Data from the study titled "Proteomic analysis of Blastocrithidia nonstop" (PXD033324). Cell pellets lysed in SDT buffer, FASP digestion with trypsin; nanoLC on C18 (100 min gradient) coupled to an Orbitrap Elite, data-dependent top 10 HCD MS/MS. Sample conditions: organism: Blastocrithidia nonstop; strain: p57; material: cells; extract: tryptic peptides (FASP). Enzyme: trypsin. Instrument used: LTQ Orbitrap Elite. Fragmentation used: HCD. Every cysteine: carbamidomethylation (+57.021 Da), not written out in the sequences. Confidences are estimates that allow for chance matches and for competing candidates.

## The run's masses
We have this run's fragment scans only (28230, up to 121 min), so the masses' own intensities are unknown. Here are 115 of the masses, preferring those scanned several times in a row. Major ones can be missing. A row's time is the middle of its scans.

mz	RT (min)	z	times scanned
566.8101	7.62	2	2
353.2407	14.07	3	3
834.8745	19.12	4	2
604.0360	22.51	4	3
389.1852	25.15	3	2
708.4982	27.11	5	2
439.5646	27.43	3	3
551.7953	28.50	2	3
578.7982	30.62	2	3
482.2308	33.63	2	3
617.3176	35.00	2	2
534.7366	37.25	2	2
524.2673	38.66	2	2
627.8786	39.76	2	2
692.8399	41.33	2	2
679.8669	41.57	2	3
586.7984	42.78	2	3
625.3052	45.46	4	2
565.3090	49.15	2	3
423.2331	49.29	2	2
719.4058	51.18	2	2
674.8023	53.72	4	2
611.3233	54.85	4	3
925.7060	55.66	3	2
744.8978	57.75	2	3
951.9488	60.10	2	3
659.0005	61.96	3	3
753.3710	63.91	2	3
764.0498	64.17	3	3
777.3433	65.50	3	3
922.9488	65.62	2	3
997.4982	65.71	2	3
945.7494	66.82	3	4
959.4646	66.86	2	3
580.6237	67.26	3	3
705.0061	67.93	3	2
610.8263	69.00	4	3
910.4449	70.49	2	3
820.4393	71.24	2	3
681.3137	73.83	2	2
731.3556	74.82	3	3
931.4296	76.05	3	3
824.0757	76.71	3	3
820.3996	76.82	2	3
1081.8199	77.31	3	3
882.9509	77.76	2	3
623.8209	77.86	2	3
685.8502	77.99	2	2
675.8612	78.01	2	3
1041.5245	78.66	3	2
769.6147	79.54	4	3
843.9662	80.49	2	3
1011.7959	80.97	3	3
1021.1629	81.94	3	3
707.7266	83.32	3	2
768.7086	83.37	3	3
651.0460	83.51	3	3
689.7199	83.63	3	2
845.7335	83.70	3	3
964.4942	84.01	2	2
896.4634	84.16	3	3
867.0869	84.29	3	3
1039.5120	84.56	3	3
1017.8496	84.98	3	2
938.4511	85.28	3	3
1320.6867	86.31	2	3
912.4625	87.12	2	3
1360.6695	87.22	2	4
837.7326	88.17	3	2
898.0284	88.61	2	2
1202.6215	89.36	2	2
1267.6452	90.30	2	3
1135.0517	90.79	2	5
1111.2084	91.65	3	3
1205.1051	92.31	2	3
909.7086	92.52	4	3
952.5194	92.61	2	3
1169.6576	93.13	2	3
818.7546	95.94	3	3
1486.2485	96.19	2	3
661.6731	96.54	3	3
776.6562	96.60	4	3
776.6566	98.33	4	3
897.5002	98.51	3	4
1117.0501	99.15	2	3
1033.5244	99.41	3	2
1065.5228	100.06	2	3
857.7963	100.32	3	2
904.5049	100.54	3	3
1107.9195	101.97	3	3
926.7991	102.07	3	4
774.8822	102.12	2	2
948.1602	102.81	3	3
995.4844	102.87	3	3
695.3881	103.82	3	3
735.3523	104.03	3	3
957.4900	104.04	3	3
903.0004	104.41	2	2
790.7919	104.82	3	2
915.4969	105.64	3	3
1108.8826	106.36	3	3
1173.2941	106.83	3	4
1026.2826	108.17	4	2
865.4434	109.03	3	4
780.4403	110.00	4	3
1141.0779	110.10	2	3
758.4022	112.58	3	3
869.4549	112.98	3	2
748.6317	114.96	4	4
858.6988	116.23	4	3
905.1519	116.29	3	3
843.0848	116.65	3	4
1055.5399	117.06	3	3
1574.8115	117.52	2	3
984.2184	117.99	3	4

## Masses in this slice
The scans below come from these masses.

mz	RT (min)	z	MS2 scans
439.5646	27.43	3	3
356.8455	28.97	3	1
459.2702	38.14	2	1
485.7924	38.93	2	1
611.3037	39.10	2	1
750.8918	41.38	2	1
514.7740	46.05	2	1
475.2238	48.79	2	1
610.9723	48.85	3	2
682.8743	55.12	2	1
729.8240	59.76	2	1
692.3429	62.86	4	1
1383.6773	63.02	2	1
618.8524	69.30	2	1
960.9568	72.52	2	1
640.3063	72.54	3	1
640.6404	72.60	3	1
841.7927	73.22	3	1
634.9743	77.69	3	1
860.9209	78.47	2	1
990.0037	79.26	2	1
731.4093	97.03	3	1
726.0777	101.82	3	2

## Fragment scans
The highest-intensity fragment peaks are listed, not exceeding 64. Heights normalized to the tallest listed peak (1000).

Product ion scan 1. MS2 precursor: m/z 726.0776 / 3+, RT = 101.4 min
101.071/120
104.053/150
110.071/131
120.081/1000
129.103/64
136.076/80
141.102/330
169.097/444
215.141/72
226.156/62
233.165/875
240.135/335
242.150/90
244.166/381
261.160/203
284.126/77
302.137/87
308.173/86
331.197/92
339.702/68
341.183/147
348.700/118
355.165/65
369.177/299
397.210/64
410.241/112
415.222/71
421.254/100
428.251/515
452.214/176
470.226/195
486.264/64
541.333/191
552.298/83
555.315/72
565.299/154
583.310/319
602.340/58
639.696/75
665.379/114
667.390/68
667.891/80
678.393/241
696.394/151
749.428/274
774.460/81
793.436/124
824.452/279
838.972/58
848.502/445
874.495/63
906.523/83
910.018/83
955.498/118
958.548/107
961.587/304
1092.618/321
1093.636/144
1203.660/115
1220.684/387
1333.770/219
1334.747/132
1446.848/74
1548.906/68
Assignments:
244.166 → y2
331.197 → y3
428.251 → y4
541.333 → y5
678.393 → y6
339.702 → y6 2+
749.428 → y7
848.502 → y8
961.587 → y9
1092.618 → y10
1220.684 → y11
1333.770 → y12
667.390 → y12 2+
1446.848 → y13
774.460 → y14 2+
838.972 → y15 2+
874.495 → y16 2+
910.018 → y17 2+
958.548 → y18 2+
261.160 → b2
129.103 → y1-H2O
226.156 → y2-H2O
410.241 → y4-H2O
1203.660 → y11-NH3
602.340 → y11-NH3 2+
233.165 → a2
141.102 → internal-PA-CO
169.097 → internal-PA
215.141 → internal-TL
240.135 → internal-PAA
242.150 → internal-LQ
284.126 → internal-AET-H2O
302.137 → internal-AET
308.173 → internal-VAH
369.177 → internal-PAAE
415.222 → internal-AETL
421.254 → internal-IVAH
470.226 → internal-PAAET
583.310 → internal-PAAETL
101.071 → imm Q
104.053 → imm M
110.071 → imm H
120.081 → imm F
667.891 → y12 2+ 13C
Putative peptide: FLPAAETLLQMIVAHLPSPK (99%)

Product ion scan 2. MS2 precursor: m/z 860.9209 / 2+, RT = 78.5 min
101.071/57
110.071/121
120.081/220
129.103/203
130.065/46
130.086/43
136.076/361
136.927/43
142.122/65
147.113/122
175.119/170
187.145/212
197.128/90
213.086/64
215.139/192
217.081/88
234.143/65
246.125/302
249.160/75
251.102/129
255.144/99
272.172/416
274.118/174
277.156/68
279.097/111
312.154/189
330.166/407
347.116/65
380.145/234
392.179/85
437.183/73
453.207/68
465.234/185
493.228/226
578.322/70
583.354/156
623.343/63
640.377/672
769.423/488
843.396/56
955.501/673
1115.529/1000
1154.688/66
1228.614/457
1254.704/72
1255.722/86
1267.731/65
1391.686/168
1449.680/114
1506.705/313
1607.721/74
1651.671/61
Assignments:
175.119 → y1
272.172 → y2
583.354 → y5
640.377 → y6
769.423 → y7
955.501 → y8
1115.529 → y9
1228.614 → y10
1391.686 → y11
1506.705 → y12
215.139 → b2
330.166 → b3
493.228 → b4
1449.680 → b12
255.144 → y2-NH3
197.128 → b2-H2O
312.154 → b3-H2O
187.145 → a2
465.234 → a4
217.081 → internal-TD
249.160 → internal-YL-CO
251.102 → internal-DY-CO
277.156 → internal-YL
279.097 → internal-DY
347.116 → internal-CW
380.145 → internal-TDY
392.179 → internal-DYL
437.183 → internal-YLC
136.076 → imm Y
Putative peptide: ITDYLCWEGPTIPR (99%)

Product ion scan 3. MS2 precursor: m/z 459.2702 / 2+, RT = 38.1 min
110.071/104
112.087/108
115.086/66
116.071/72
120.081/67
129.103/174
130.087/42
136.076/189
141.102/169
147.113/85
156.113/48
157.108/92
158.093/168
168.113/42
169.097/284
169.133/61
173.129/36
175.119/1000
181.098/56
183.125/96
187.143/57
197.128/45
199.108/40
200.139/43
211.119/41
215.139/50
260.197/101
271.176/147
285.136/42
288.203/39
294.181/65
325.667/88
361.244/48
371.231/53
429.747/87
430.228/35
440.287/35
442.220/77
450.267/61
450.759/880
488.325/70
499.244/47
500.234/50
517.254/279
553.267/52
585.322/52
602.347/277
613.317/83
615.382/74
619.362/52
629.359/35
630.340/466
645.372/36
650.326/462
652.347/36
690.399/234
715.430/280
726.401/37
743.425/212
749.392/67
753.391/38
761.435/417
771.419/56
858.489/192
Assignments:
175.119 → y1
288.203 → y2
488.325 → y4
619.362 → y5
690.399 → y6
761.435 → y7
430.228 → b4
517.254 → b5
630.340 → b6
743.425 → b7
157.108 → y1-H2O
158.093 → y1-NH3
271.176 → y2-NH3
211.119 → b2-NH3
499.244 → b5-H2O
500.234 → b5-NH3
613.317 → b6-NH3
726.401 → b7-NH3
602.347 → a6
715.430 → a7
450.267 → p-H2O 2+
450.759 → p-NH3 2+
112.087 → imm R-NH3
Putative peptide: RAAMSILR (99%)

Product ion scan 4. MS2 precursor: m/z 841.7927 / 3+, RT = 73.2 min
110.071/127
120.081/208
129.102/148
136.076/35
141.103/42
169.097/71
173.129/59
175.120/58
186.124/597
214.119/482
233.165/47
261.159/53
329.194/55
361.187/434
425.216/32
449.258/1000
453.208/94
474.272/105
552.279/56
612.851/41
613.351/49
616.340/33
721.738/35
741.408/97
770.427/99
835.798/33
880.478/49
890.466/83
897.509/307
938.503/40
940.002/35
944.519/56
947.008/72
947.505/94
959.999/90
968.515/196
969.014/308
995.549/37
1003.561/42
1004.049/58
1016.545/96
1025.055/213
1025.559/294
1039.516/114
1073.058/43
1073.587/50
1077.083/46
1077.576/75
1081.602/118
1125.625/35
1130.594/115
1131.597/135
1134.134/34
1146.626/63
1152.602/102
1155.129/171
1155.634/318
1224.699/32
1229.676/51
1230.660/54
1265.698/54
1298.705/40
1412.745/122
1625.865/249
Assignments:
175.120 → y1
329.194 → y3
616.340 → y5
897.509 → y8
449.258 → y8 2+
1125.625 → y10
1224.699 → y11
612.851 → y11 2+
940.002 → y17 2+
968.515 → y18 2+
1025.055 → y19 2+
1081.602 → y20 2+
1155.129 → y21 2+
770.427 → y21 3+
214.119 → b2
361.187 → b3
474.272 → b4
1625.865 → b15
880.478 → y8-NH3
959.999 → y18-NH3 2+
1016.545 → y19-NH3 2+
1146.626 → y21-NH3 2+
186.124 → a2
141.103 → internal-PA-CO
169.097 → internal-PA
233.165 → internal-FI-CO
261.159 → internal-FI
120.081 → imm F
613.351 → y11 2+ 13C
969.014 → y18 2+ 13C
1025.559 → y19 2+ 13C
1155.634 → y21 2+ 13C
Putative peptide: NVFIIGATNRPDVLDPAIMRPGR selected as M+1 (99%)

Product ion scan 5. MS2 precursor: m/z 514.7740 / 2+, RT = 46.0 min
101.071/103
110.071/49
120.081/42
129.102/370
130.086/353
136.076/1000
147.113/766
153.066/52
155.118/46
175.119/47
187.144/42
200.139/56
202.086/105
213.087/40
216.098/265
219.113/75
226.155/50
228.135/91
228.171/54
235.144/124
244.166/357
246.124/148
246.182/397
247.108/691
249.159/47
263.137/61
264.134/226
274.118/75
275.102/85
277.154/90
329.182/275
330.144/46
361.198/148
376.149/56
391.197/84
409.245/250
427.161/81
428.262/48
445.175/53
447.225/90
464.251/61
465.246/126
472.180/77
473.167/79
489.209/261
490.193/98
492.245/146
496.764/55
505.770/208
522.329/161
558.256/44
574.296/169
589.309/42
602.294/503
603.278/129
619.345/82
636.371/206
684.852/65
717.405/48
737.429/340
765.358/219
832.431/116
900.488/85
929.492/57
Assignments:
147.113 → y1
246.182 → y2
409.245 → y3
522.329 → y4
636.371 → y5
900.488 → y7
129.102 → y1-H2O
130.086 → y1-NH3
228.171 → y2-H2O
619.345 → y5-NH3
274.118 → b2-H2O
275.102 → b2-NH3
376.149 → b3-NH3
489.209 → b4-H2O
490.193 → b4-NH3
602.294 → b5-H2O
603.278 → b5-NH3
765.358 → b6-H2O
101.071 → a1
264.134 → a2
505.770 → p-H2O 2+
200.139 → internal-NL-CO
216.098 → internal-TN
228.135 → internal-NL
235.144 → internal-YV-CO
249.159 → internal-LY-CO
263.137 → internal-YV
277.154 → internal-LY
329.182 → internal-TNL
391.197 → internal-NLY
492.245 → internal-YTNL
136.076 → imm Y
Putative peptide: QYTNLYVK (99%)

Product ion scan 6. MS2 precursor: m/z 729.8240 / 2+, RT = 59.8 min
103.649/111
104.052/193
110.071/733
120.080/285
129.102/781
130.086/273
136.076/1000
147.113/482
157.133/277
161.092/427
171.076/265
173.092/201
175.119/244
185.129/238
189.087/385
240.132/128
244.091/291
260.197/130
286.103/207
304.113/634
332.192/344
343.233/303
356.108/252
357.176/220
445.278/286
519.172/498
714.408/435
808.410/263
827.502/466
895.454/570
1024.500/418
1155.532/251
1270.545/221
Assignments:
147.113 → y1
332.192 → y3
445.278 → y4
808.410 → y7
895.454 → y8
1024.500 → y9
1155.532 → y10
1270.545 → y11
189.087 → b2
304.113 → b3
129.102 → y1-H2O
130.086 → y1-NH3
171.076 → b2-H2O
286.103 → b3-H2O
161.092 → a2
104.052 → imm M
120.080 → imm F
Putative peptide: TSDMESTFDLGQK (99%)

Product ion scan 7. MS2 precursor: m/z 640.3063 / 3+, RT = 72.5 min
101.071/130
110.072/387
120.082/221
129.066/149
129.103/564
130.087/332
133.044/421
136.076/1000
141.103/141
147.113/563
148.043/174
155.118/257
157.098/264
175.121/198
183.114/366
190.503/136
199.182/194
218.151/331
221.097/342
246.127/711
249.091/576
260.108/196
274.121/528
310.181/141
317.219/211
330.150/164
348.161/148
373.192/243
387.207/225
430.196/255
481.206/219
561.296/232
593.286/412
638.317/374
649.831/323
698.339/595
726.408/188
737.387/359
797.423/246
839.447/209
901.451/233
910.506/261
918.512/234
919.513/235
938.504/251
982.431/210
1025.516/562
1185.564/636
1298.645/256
Assignments:
147.113 → y1
218.151 → y2
317.219 → y3
561.296 → y5
698.339 → y6
797.423 → y7
910.506 → y8
1025.516 → y9
1185.564 → y10
593.286 → y10 2+
1298.645 → y11
649.831 → y11 2+
249.091 → b2
348.161 → b3
129.103 → y1-H2O
130.087 → y1-NH3
330.150 → b3-H2O
221.097 → a2
260.108 → internal-VC
373.192 → internal-VCL
387.207 → internal-CLL
481.206 → internal-VHED
110.072 → imm H
133.044 → imm C(cam)
Putative peptide: M(ox)TVCLLCDLVHEDVAK (99%)

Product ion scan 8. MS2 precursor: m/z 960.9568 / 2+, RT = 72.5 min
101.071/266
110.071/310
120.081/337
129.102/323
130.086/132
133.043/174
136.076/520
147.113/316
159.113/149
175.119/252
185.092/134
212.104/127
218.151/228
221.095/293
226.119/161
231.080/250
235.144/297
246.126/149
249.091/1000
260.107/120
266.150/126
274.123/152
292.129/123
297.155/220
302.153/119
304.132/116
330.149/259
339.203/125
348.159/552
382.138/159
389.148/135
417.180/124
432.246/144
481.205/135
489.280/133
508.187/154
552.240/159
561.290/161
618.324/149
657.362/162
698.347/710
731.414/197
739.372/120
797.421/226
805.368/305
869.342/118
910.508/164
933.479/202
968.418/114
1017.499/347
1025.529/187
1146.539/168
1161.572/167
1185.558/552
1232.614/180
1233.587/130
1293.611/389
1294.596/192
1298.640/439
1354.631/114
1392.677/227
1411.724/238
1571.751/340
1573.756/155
Assignments:
147.113 → y1
218.151 → y2
432.246 → y4
561.290 → y5
698.347 → y6
797.421 → y7
910.508 → y8
1025.529 → y9
1185.558 → y10
1298.640 → y11
1411.724 → y12
1571.751 → y13
249.091 → b2
348.159 → b3
508.187 → b4
129.102 → y1-H2O
130.086 → y1-NH3
185.092 → b2-CH4SO
231.080 → b2-H2O
330.149 → b3-H2O
221.095 → a2
246.126 → internal-CL-CO
260.107 → internal-VC
274.123 → internal-CL
382.138 → internal-HED
389.148 → internal-LCD
481.205 → internal-VHED
110.071 → imm H
133.043 → imm C(cam)
Putative peptide: M(ox)TVCLLCDLVHEDVAK selected as M+2 (99%)

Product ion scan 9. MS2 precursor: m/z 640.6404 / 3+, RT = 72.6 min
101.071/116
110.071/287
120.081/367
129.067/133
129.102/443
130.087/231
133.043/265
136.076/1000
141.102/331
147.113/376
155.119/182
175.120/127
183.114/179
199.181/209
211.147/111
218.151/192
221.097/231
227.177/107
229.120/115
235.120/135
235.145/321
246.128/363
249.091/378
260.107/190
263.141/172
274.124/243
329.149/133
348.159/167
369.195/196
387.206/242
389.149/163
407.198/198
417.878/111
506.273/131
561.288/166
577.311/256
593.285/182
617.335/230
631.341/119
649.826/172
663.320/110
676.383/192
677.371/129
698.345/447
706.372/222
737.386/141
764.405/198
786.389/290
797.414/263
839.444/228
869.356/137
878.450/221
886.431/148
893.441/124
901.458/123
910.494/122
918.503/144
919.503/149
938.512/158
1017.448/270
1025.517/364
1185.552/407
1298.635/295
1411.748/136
Assignments:
147.113 → y1
218.151 → y2
561.288 → y5
698.345 → y6
797.414 → y7
910.494 → y8
1025.517 → y9
1185.552 → y10
593.285 → y10 2+
1298.635 → y11
649.826 → y11 2+
1411.748 → y12
706.372 → y12 2+
786.389 → y13 2+
886.431 → y15 2+
249.091 → b2
348.159 → b3
129.102 → y1-H2O
130.087 → y1-NH3
221.097 → a2
387.206 → internal-CLL
389.149 → internal-LCD
110.071 → imm H
133.043 → imm C(cam)
Putative peptide: M(ox)TVCLLCDLVHEDVAK selected as M+1 (99%)

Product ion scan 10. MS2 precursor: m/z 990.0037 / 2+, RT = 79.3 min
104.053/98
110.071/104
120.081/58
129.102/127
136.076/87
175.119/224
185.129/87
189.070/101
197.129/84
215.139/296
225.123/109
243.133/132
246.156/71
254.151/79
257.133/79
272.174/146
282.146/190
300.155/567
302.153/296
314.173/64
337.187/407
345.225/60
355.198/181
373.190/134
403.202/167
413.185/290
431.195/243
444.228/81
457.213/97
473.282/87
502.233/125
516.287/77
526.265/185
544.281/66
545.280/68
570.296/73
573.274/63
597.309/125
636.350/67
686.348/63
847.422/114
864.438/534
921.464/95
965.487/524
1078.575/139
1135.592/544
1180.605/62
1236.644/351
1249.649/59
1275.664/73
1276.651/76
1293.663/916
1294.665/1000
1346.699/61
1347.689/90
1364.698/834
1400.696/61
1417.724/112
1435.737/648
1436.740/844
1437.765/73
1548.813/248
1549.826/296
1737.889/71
Assignments: no assignments
Putative peptide: no peptide assigned

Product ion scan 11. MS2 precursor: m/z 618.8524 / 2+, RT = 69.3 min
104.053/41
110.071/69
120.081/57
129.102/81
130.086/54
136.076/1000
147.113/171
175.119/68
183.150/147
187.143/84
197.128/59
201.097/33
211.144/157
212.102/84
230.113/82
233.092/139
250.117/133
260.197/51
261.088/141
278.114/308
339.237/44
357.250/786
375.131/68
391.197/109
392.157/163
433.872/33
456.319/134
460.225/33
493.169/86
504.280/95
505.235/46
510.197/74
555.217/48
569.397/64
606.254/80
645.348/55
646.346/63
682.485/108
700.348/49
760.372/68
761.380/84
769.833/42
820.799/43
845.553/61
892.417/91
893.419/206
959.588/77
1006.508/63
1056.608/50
Assignments:
147.113 → y1
260.197 → y2
357.250 → y3
456.319 → y4
569.397 → y5
682.485 → y6
845.553 → y7
959.588 → y8
278.114 → b2
392.157 → b3
555.217 → b4
129.102 → y1-H2O
130.086 → y1-NH3
339.237 → y3-H2O
1056.608 → y9-NH3
261.088 → b2-NH3
375.131 → b3-NH3
250.117 → a2
183.150 → internal-PI-CO
197.128 → internal-VP
211.144 → internal-PI
391.197 → internal-NYI
504.280 → internal-NYIL
136.076 → imm Y
Putative peptide: YNNYILVPIK (99%)

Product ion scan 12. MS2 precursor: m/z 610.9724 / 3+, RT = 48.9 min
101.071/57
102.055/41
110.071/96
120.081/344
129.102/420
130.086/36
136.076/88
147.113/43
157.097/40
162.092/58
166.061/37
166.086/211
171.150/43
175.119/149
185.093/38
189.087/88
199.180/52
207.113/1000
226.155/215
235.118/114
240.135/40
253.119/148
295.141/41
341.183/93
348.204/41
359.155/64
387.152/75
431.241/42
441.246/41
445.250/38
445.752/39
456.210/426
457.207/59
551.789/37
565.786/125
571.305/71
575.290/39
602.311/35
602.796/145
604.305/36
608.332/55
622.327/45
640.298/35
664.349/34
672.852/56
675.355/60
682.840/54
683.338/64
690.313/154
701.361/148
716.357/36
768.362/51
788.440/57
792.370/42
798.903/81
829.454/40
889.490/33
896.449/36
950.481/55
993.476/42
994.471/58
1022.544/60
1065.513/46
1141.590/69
Assignments:
166.086 → y1
253.119 → y2
604.305 → y5
701.361 → y6
829.454 → y7
1141.590 → y10
571.305 → y10 2+
798.903 → y14 2+
575.290 → b5
690.313 → b6
565.786 → b10 2+
682.840 → b12 2+
683.338 → y6-H2O
207.113 → a2
157.097 → internal-PS-CO
185.093 → internal-PS
189.087 → internal-TS
226.155 → internal-PK
235.118 → internal-PH
341.183 → internal-PKD
348.204 → internal-PHL
359.155 → internal-KDD
441.246 → internal-PSQK
456.210 → internal-PKDD
640.298 → internal-PKDDPS
675.355 → internal-PSQKPH
101.071 → imm Q
110.071 → imm H
120.081 → imm F
Putative peptide: SFPKDDPSQKPHLTSF (99%)

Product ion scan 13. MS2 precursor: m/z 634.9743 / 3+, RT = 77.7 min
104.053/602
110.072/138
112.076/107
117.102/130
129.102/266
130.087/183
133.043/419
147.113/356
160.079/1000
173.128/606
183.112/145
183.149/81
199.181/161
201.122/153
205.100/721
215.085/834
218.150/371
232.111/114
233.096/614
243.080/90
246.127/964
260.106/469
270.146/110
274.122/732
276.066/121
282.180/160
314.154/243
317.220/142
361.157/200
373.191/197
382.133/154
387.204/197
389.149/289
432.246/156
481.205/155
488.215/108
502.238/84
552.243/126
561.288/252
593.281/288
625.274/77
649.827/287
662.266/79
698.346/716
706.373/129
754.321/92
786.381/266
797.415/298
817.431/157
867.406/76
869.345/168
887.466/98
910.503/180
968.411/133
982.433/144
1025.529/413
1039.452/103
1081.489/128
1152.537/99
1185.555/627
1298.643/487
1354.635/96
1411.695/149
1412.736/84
Against scan 7, this peptide measures about 16.00 Da lighter. Shared peaks include that scan's y6, y7, y8, y9, y10, y10 2+, y11 and y11 2+. Shifted by that mass: scan 7's b2 to 233.096.
Assignments:
147.113 → y1
218.150 → y2
317.220 → y3
432.246 → y4
561.288 → y5
698.346 → y6
797.415 → y7
910.503 → y8
1025.529 → y9
1185.555 → y10
593.281 → y10 2+
1298.643 → y11
649.827 → y11 2+
706.373 → y12 2+
786.381 → y13 2+
233.096 → b2
129.102 → y1-H2O
130.087 → y1-NH3
201.122 → y2-NH3
215.085 → b2-H2O
314.154 → b3-H2O
205.100 → a2
232.111 → internal-VC-CO
246.127 → internal-CL-CO
260.106 → internal-VC
274.122 → internal-CL
276.066 → internal-CD
361.157 → internal-TVC
373.191 → internal-VCL
382.133 → internal-HED
387.204 → internal-CLL
389.149 → internal-LCD
481.205 → internal-VHED
488.215 → internal-CDLV
104.053 → imm M
110.072 → imm H
133.043 → imm C(cam)
Putative peptide: MTVCLLCDLVHEDVAK (99%)

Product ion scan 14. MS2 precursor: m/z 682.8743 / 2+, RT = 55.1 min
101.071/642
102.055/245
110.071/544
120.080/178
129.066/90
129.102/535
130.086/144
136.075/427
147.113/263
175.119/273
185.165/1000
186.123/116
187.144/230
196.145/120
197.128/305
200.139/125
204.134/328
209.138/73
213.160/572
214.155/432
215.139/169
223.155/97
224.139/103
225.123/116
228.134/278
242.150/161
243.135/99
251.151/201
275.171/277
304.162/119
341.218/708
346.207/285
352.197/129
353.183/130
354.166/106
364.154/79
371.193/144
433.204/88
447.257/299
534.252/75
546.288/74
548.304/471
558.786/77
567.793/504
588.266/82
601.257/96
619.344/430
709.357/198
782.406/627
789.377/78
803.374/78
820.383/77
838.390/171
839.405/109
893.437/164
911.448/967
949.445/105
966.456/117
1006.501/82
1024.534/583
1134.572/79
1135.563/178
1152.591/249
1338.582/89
Assignments:
147.113 → y1
204.134 → y2
275.171 → y3
346.207 → y4
447.257 → y5
548.304 → y6
619.344 → y7
782.406 → y8
911.448 → y9
1024.534 → y10
1152.591 → y11
213.160 → b2
341.218 → b3
129.102 → y1-H2O
130.086 → y1-NH3
186.123 → y2-H2O
893.437 → y9-H2O
1134.572 → y11-H2O
1135.563 → y11-NH3
567.793 → y11-H2O 2+
185.165 → a2
129.066 → internal-AG
200.139 → internal-VQ-CO
214.155 → internal-QI-CO
215.139 → internal-IE-CO
225.123 → internal-IE-H2O
228.134 → internal-VQ
242.150 → internal-QI
243.135 → internal-IE
353.183 → internal-QIE-H2O
371.193 → internal-QIE
101.071 → imm Q
102.055 → imm E
136.075 → imm Y
Putative peptide: LVQIEYATTAAGK (99%)

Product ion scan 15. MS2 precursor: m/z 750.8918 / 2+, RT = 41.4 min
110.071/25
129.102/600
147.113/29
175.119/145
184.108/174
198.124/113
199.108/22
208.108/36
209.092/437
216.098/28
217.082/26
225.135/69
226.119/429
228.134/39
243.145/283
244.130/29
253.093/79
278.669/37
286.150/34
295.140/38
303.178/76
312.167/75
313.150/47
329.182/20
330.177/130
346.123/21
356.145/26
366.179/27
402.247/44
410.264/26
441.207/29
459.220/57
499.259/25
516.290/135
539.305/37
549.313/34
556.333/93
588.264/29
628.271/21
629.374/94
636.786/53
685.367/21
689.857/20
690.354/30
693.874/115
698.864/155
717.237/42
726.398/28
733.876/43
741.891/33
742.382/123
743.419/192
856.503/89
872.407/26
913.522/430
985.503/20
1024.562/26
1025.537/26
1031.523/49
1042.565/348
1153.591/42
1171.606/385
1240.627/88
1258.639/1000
Assignments:
175.119 → y1
303.178 → y2
402.247 → y3
516.290 → y4
629.374 → y5
743.419 → y6
856.503 → y7
913.522 → y8
1042.565 → y9
1171.606 → y10
1258.639 → y11
693.874 → y12 2+
243.145 → b2
330.177 → b3
459.220 → b4
588.264 → b5
872.407 → b8
985.503 → b9
286.150 → y2-NH3
499.259 → y4-NH3
1024.562 → y9-H2O
1025.537 → y9-NH3
1153.591 → y10-H2O
1240.627 → y11-H2O
225.135 → b2-H2O
226.119 → b2-NH3
312.167 → b3-H2O
313.150 → b3-NH3
441.207 → b4-H2O
741.891 → p-H2O 2+
742.382 → p-NH3 2+
217.082 → internal-SE
228.134 → internal-LN
346.123 → internal-SEE
Putative peptide: NKSEEGLNINVQR (99%)

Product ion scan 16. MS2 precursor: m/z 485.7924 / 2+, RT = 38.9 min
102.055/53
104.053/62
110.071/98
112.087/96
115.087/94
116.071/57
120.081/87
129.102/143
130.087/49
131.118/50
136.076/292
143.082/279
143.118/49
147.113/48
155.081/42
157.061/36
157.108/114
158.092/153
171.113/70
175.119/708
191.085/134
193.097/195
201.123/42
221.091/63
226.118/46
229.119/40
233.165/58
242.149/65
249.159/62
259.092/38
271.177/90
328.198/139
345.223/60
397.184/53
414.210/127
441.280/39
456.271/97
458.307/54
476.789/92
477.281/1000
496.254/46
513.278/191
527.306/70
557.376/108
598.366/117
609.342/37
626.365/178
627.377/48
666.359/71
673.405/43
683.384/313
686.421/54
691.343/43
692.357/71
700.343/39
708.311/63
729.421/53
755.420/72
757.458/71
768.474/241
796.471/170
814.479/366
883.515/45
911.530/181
Assignments:
175.119 → y1
345.223 → y3
458.307 → y4
557.376 → y5
686.421 → y6
814.479 → y7
414.210 → b3
513.278 → b4
626.365 → b5
683.384 → b6
796.471 → b7
157.108 → y1-H2O
158.092 → y1-NH3
271.177 → y2-NH3
328.198 → y3-NH3
441.280 → y4-NH3
397.184 → b3-NH3
496.254 → b4-NH3
609.342 → b5-NH3
666.359 → b6-NH3
598.366 → a5
768.474 → a7
476.789 → p-H2O 2+
477.281 → p-NH3 2+
143.118 → internal-LG-CO
171.113 → internal-LG
201.123 → internal-EV-CO
229.119 → internal-EV
102.055 → imm E
112.087 → imm R-NH3
Putative peptide: RQEVLGIR (99%)

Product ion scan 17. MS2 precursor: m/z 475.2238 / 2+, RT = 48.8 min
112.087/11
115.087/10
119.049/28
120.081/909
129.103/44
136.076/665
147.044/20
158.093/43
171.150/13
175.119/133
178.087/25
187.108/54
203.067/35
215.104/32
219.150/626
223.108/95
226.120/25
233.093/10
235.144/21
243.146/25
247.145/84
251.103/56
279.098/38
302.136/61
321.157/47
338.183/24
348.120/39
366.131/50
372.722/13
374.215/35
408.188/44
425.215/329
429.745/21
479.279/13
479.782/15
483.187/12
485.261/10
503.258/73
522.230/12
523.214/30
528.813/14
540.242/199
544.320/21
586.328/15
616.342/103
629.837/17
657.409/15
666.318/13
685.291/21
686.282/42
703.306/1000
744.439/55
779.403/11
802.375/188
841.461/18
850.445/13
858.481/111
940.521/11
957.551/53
Assignments:
175.119 → y1
338.183 → y2
425.215 → y3
540.242 → y4
703.306 → y5
802.375 → y6
247.145 → b2
158.093 → y1-NH3
321.157 → y2-NH3
408.188 → y3-NH3
522.230 → y4-H2O
523.214 → y4-NH3
685.291 → y5-H2O
686.282 → y5-NH3
219.150 → a2
203.067 → internal-DS
279.098 → internal-YD
112.087 → imm R-NH3
120.081 → imm F
136.076 → imm Y
Putative peptide: FVYDSYR (95%)
Probable second peptide in the scan: YSDVVNKLEQAR (3+), giving b2 251.103, b3 366.131, y3 374.215, y4 503.258, y5 616.342, y6 744.439, y7 858.481, y8 957.551

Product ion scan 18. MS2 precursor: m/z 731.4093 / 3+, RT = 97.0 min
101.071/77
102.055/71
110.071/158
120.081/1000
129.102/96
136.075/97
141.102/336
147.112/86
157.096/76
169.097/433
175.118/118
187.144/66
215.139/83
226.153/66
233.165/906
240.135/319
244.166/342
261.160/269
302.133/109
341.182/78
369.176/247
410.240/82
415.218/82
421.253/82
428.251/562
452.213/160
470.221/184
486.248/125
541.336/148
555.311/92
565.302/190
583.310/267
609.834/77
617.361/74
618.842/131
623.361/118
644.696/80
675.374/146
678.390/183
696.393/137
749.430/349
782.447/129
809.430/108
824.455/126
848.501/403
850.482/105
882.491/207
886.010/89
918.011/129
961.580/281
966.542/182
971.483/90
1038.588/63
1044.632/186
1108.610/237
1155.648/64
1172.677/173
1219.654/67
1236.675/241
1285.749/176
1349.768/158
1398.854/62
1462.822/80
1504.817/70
Compared with scan 1, the neutral mass is about 16.00 Da heavier. The peaks in common include that scan's b2, y2, y4, y5, y6, y7, y8 and y9. Shifted by that mass, divided by the ion's charge: scan 1's y10 to 1108.610, y11 to 1236.675, y12 to 1349.768, y12 2+ to 675.374, y13 to 1462.822.
Assignments:
147.112 → y1
244.166 → y2
428.251 → y4
541.336 → y5
678.390 → y6
749.430 → y7
848.501 → y8
961.580 → y9
1108.610 → y10
1236.675 → y11
618.842 → y11 2+
1349.768 → y12
675.374 → y12 2+
1462.822 → y13
782.447 → y14 2+
882.491 → y16 2+
918.011 → y17 2+
966.542 → y18 2+
644.696 → y18 3+
261.160 → b2
129.102 → y1-H2O
226.153 → y2-H2O
157.096 → y3-H2O 2+
410.240 → y4-H2O
1172.677 → y11-CH4SO
1219.654 → y11-NH3
609.834 → y11-H2O 2+
1398.854 → y13-CH4SO
886.010 → y17-CH4SO 2+
233.165 → a2
141.102 → internal-PA-CO
169.097 → internal-PA
187.144 → internal-TL-CO
215.139 → internal-TL
240.135 → internal-PAA
302.133 → internal-AET
369.176 → internal-PAAE
415.218 → internal-AETL
421.253 → internal-IVAH
470.221 → internal-PAAET
583.310 → internal-PAAETL
101.071 → imm Q
102.055 → imm E
110.071 → imm H
120.081 → imm F
Putative peptide: FLPAAETLLQM(ox)IVAHLPSPK (99%)

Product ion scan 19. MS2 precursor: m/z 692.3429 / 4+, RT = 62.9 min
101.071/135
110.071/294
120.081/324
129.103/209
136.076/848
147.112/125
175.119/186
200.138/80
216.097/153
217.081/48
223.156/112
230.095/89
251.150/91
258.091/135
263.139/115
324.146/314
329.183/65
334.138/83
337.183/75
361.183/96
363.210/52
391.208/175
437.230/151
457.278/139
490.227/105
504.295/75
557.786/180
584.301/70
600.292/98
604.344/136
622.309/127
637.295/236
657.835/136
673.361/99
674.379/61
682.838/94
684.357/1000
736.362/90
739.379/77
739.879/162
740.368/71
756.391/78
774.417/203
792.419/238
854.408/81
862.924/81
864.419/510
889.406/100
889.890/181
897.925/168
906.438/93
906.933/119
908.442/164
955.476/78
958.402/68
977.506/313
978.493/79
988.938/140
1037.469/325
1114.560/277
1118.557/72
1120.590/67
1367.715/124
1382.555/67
Assignments:
175.119 → y1
361.183 → y3
490.227 → y4
637.295 → y5
736.362 → y6
864.419 → y7
977.506 → y8
1114.560 → y9
557.786 → y9 2+
1367.715 → y12
684.357 → y12 2+
862.924 → y15 2+
906.438 → y16 2+
457.278 → b4
604.344 → b5
792.419 → b7
955.476 → b8
739.379 → y13-H2O 2+
739.879 → y13-NH3 2+
854.408 → y15-NH3 2+
897.925 → y16-NH3 2+
673.361 → b6-H2O
337.183 → b6-H2O 2+
774.417 → b7-H2O
216.097 → internal-SQ
223.156 → internal-HI-CO
251.150 → internal-HI
329.183 → internal-SQI
334.138 → internal-FEG
391.208 → internal-PGVH
504.295 → internal-PGVHI
101.071 → imm Q
110.071 → imm H
120.081 → imm F
136.076 → imm Y
906.933 → y16 2+ 13C
Putative peptide: KSQIFSTYSDNQPGVHIQVFEGER (99%)

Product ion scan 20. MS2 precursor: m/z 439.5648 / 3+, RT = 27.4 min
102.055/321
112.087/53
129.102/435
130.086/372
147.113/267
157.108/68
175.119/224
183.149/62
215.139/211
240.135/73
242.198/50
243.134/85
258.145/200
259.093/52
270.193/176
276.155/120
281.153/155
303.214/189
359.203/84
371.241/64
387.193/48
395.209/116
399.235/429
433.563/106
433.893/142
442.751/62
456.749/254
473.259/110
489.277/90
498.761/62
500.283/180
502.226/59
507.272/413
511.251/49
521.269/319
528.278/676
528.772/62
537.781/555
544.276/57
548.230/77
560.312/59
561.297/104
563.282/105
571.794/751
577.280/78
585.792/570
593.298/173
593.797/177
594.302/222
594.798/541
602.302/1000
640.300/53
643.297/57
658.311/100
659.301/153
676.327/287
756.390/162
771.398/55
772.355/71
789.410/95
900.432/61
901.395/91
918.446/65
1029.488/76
Assignments:
147.113 → y1
276.155 → y2
561.297 → y4
281.153 → y4 2+
676.327 → y5
789.410 → y6
395.209 → y6 2+
918.446 → y7
270.193 → b2
399.235 → b3
528.278 → b4
756.390 → b6
456.749 → b7 2+
521.269 → b8 2+
585.792 → b9 2+
129.102 → y1-H2O
130.086 → y1-NH3
258.145 → y2-H2O
544.276 → y4-NH3
658.311 → y5-H2O
659.301 → y5-NH3
771.398 → y6-H2O
1029.488 → y8-H2O
571.794 → y9-H2O 2+
511.251 → b4-NH3
577.280 → b9-NH3 2+
242.198 → a2
371.241 → a3
500.283 → a4
433.563 → p-H2O 3+
433.893 → p-NH3 3+
215.139 → internal-IE-CO
243.134 → internal-IE
259.093 → internal-EE
102.055 → imm E
112.087 → imm R-NH3
Putative peptide: RIEEIDREEK (99%)

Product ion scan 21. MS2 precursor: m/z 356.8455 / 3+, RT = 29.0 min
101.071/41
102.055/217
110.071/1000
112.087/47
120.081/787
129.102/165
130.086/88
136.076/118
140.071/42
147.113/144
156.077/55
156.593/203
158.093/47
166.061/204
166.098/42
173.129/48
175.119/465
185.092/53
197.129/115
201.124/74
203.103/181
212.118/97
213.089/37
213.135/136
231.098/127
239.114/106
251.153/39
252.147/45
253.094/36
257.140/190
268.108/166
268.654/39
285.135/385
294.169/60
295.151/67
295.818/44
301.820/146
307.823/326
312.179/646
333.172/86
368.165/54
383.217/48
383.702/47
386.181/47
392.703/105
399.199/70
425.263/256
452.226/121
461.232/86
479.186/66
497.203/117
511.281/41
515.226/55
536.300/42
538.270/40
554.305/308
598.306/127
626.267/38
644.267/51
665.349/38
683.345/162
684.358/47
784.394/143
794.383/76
Assignments:
175.119 → y1
312.179 → y2
156.593 → y2 2+
425.263 → y3
213.135 → y3 2+
554.305 → y4
683.345 → y5
784.394 → y6
392.703 → y6 2+
461.232 → y7 2+
307.823 → y7 3+
285.135 → b2
386.181 → b3
515.226 → b4
644.267 → b5
158.093 → y1-NH3
294.169 → y2-H2O
295.151 → y2-NH3
536.300 → y4-H2O
268.654 → y4-H2O 2+
333.172 → y5-H2O 2+
452.226 → y7-H2O 2+
257.140 → a2
203.103 → internal-TE-CO
213.089 → internal-TE-H2O
231.098 → internal-TE
239.114 → internal-HT
251.153 → internal-LH
497.203 → internal-HTEE
102.055 → imm E
110.071 → imm H
112.087 → imm R-NH3
120.081 → imm F
Putative peptide: FHTEELHR (99%)

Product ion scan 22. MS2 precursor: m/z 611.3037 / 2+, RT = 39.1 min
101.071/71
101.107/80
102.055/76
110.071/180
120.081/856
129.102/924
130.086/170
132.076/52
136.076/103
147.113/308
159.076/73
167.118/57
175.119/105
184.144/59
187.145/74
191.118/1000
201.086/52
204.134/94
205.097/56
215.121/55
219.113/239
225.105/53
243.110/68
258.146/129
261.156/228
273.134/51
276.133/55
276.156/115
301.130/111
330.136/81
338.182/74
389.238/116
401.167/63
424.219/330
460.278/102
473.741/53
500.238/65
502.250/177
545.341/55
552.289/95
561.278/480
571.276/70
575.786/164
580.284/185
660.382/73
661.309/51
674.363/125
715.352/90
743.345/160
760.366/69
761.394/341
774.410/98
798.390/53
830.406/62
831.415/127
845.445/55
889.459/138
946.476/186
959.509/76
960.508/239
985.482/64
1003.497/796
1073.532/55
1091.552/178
Assignments:
147.113 → y1
204.134 → y2
261.156 → y3
424.219 → y4
561.278 → y5
674.363 → y6
761.394 → y7
889.459 → y8
946.476 → y9
473.741 → y9 2+
1003.497 → y10
502.250 → y10 2+
575.786 → y11 2+
219.113 → b2
276.133 → b3
798.390 → b8
129.102 → y1-H2O
130.086 → y1-NH3
985.482 → y10-H2O
191.118 → a2
205.097 → internal-FG
243.110 → internal-GGQ
273.134 → internal-HY-CO
301.130 → internal-HY
338.182 → internal-SIH
101.071 → imm Q
101.107 → imm K
110.071 → imm H
120.081 → imm F
136.076 → imm Y
Putative peptide: AFGGQSIHYGGK (99%)

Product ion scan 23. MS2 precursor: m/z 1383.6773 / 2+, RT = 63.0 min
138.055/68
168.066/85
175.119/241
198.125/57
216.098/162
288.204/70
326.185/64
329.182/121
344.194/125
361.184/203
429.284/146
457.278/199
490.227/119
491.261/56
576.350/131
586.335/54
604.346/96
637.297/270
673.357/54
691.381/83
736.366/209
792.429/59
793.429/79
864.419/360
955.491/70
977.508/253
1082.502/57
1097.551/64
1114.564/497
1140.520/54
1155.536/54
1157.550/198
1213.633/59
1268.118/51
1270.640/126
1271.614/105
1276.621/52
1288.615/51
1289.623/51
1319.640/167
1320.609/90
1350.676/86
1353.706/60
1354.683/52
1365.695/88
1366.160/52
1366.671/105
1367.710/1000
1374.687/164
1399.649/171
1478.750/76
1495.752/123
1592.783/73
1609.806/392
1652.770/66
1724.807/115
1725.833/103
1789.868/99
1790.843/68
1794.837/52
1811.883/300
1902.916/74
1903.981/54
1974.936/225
The same neutral mass as scan 19, in a different charge state and at about the same time. Recurring here: scan 19's y3, y4, y5, y6, y7, y8, y9 and y12.
Assignments:
175.119 → y1
361.184 → y3
490.227 → y4
637.297 → y5
736.366 → y6
864.419 → y7
977.508 → y8
1114.564 → y9
1213.633 → y10
1270.640 → y11
1367.710 → y12
1495.752 → y13
1609.806 → y14
1811.883 → y16
1974.936 → y17
1155.536 → y20 2+
1319.640 → y23 2+
344.194 → b3
457.278 → b4
604.346 → b5
691.381 → b6
792.429 → b7
955.491 → b8
1157.550 → b10
1271.614 → b11
1399.649 → b12
1652.770 → b15
1789.868 → b16
1902.916 → b17
1097.551 → y9-NH3
1350.676 → y12-NH3
1478.750 → y13-NH3
1592.783 → y14-NH3
1794.837 → y16-NH3
198.125 → b2-H2O
326.185 → b3-H2O
586.335 → b5-H2O
673.357 → b6-H2O
1140.520 → b10-NH3
429.284 → a4
576.350 → a5
1374.687 → p-H2O 2+
216.098 → internal-SQ
329.182 → internal-SQI
Putative peptide: KSQIFSTYSDNQPGVHIQVFEGER (99%)

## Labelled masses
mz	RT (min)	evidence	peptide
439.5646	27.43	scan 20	RIEEIDREEK
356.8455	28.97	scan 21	FHTEELHR
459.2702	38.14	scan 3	RAAMSILR
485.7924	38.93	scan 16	RQEVLGIR
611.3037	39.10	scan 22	AFGGQSIHYGGK
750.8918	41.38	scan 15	NKSEEGLNINVQR
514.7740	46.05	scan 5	QYTNLYVK
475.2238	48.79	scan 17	FVYDSYR
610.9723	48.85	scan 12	SFPKDDPSQKPHLTSF
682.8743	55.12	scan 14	LVQIEYATTAAGK
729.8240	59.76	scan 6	TSDMESTFDLGQK
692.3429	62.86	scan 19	KSQIFSTYSDNQPGVHIQVFEGER
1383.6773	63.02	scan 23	KSQIFSTYSDNQPGVHIQVFEGER
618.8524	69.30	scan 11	YNNYILVPIK
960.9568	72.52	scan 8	M(ox)TVCLLCDLVHEDVAK selected as M+2
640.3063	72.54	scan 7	M(ox)TVCLLCDLVHEDVAK
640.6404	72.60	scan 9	M(ox)TVCLLCDLVHEDVAK selected as M+1
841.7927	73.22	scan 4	NVFIIGATNRPDVLDPAIMRPGR selected as M+1
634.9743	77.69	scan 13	MTVCLLCDLVHEDVAK
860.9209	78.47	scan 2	ITDYLCWEGPTIPR
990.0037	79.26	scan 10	no label
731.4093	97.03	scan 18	FLPAAETLLQM(ox)IVAHLPSPK
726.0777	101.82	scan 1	FLPAAETLLQMIVAHLPSPK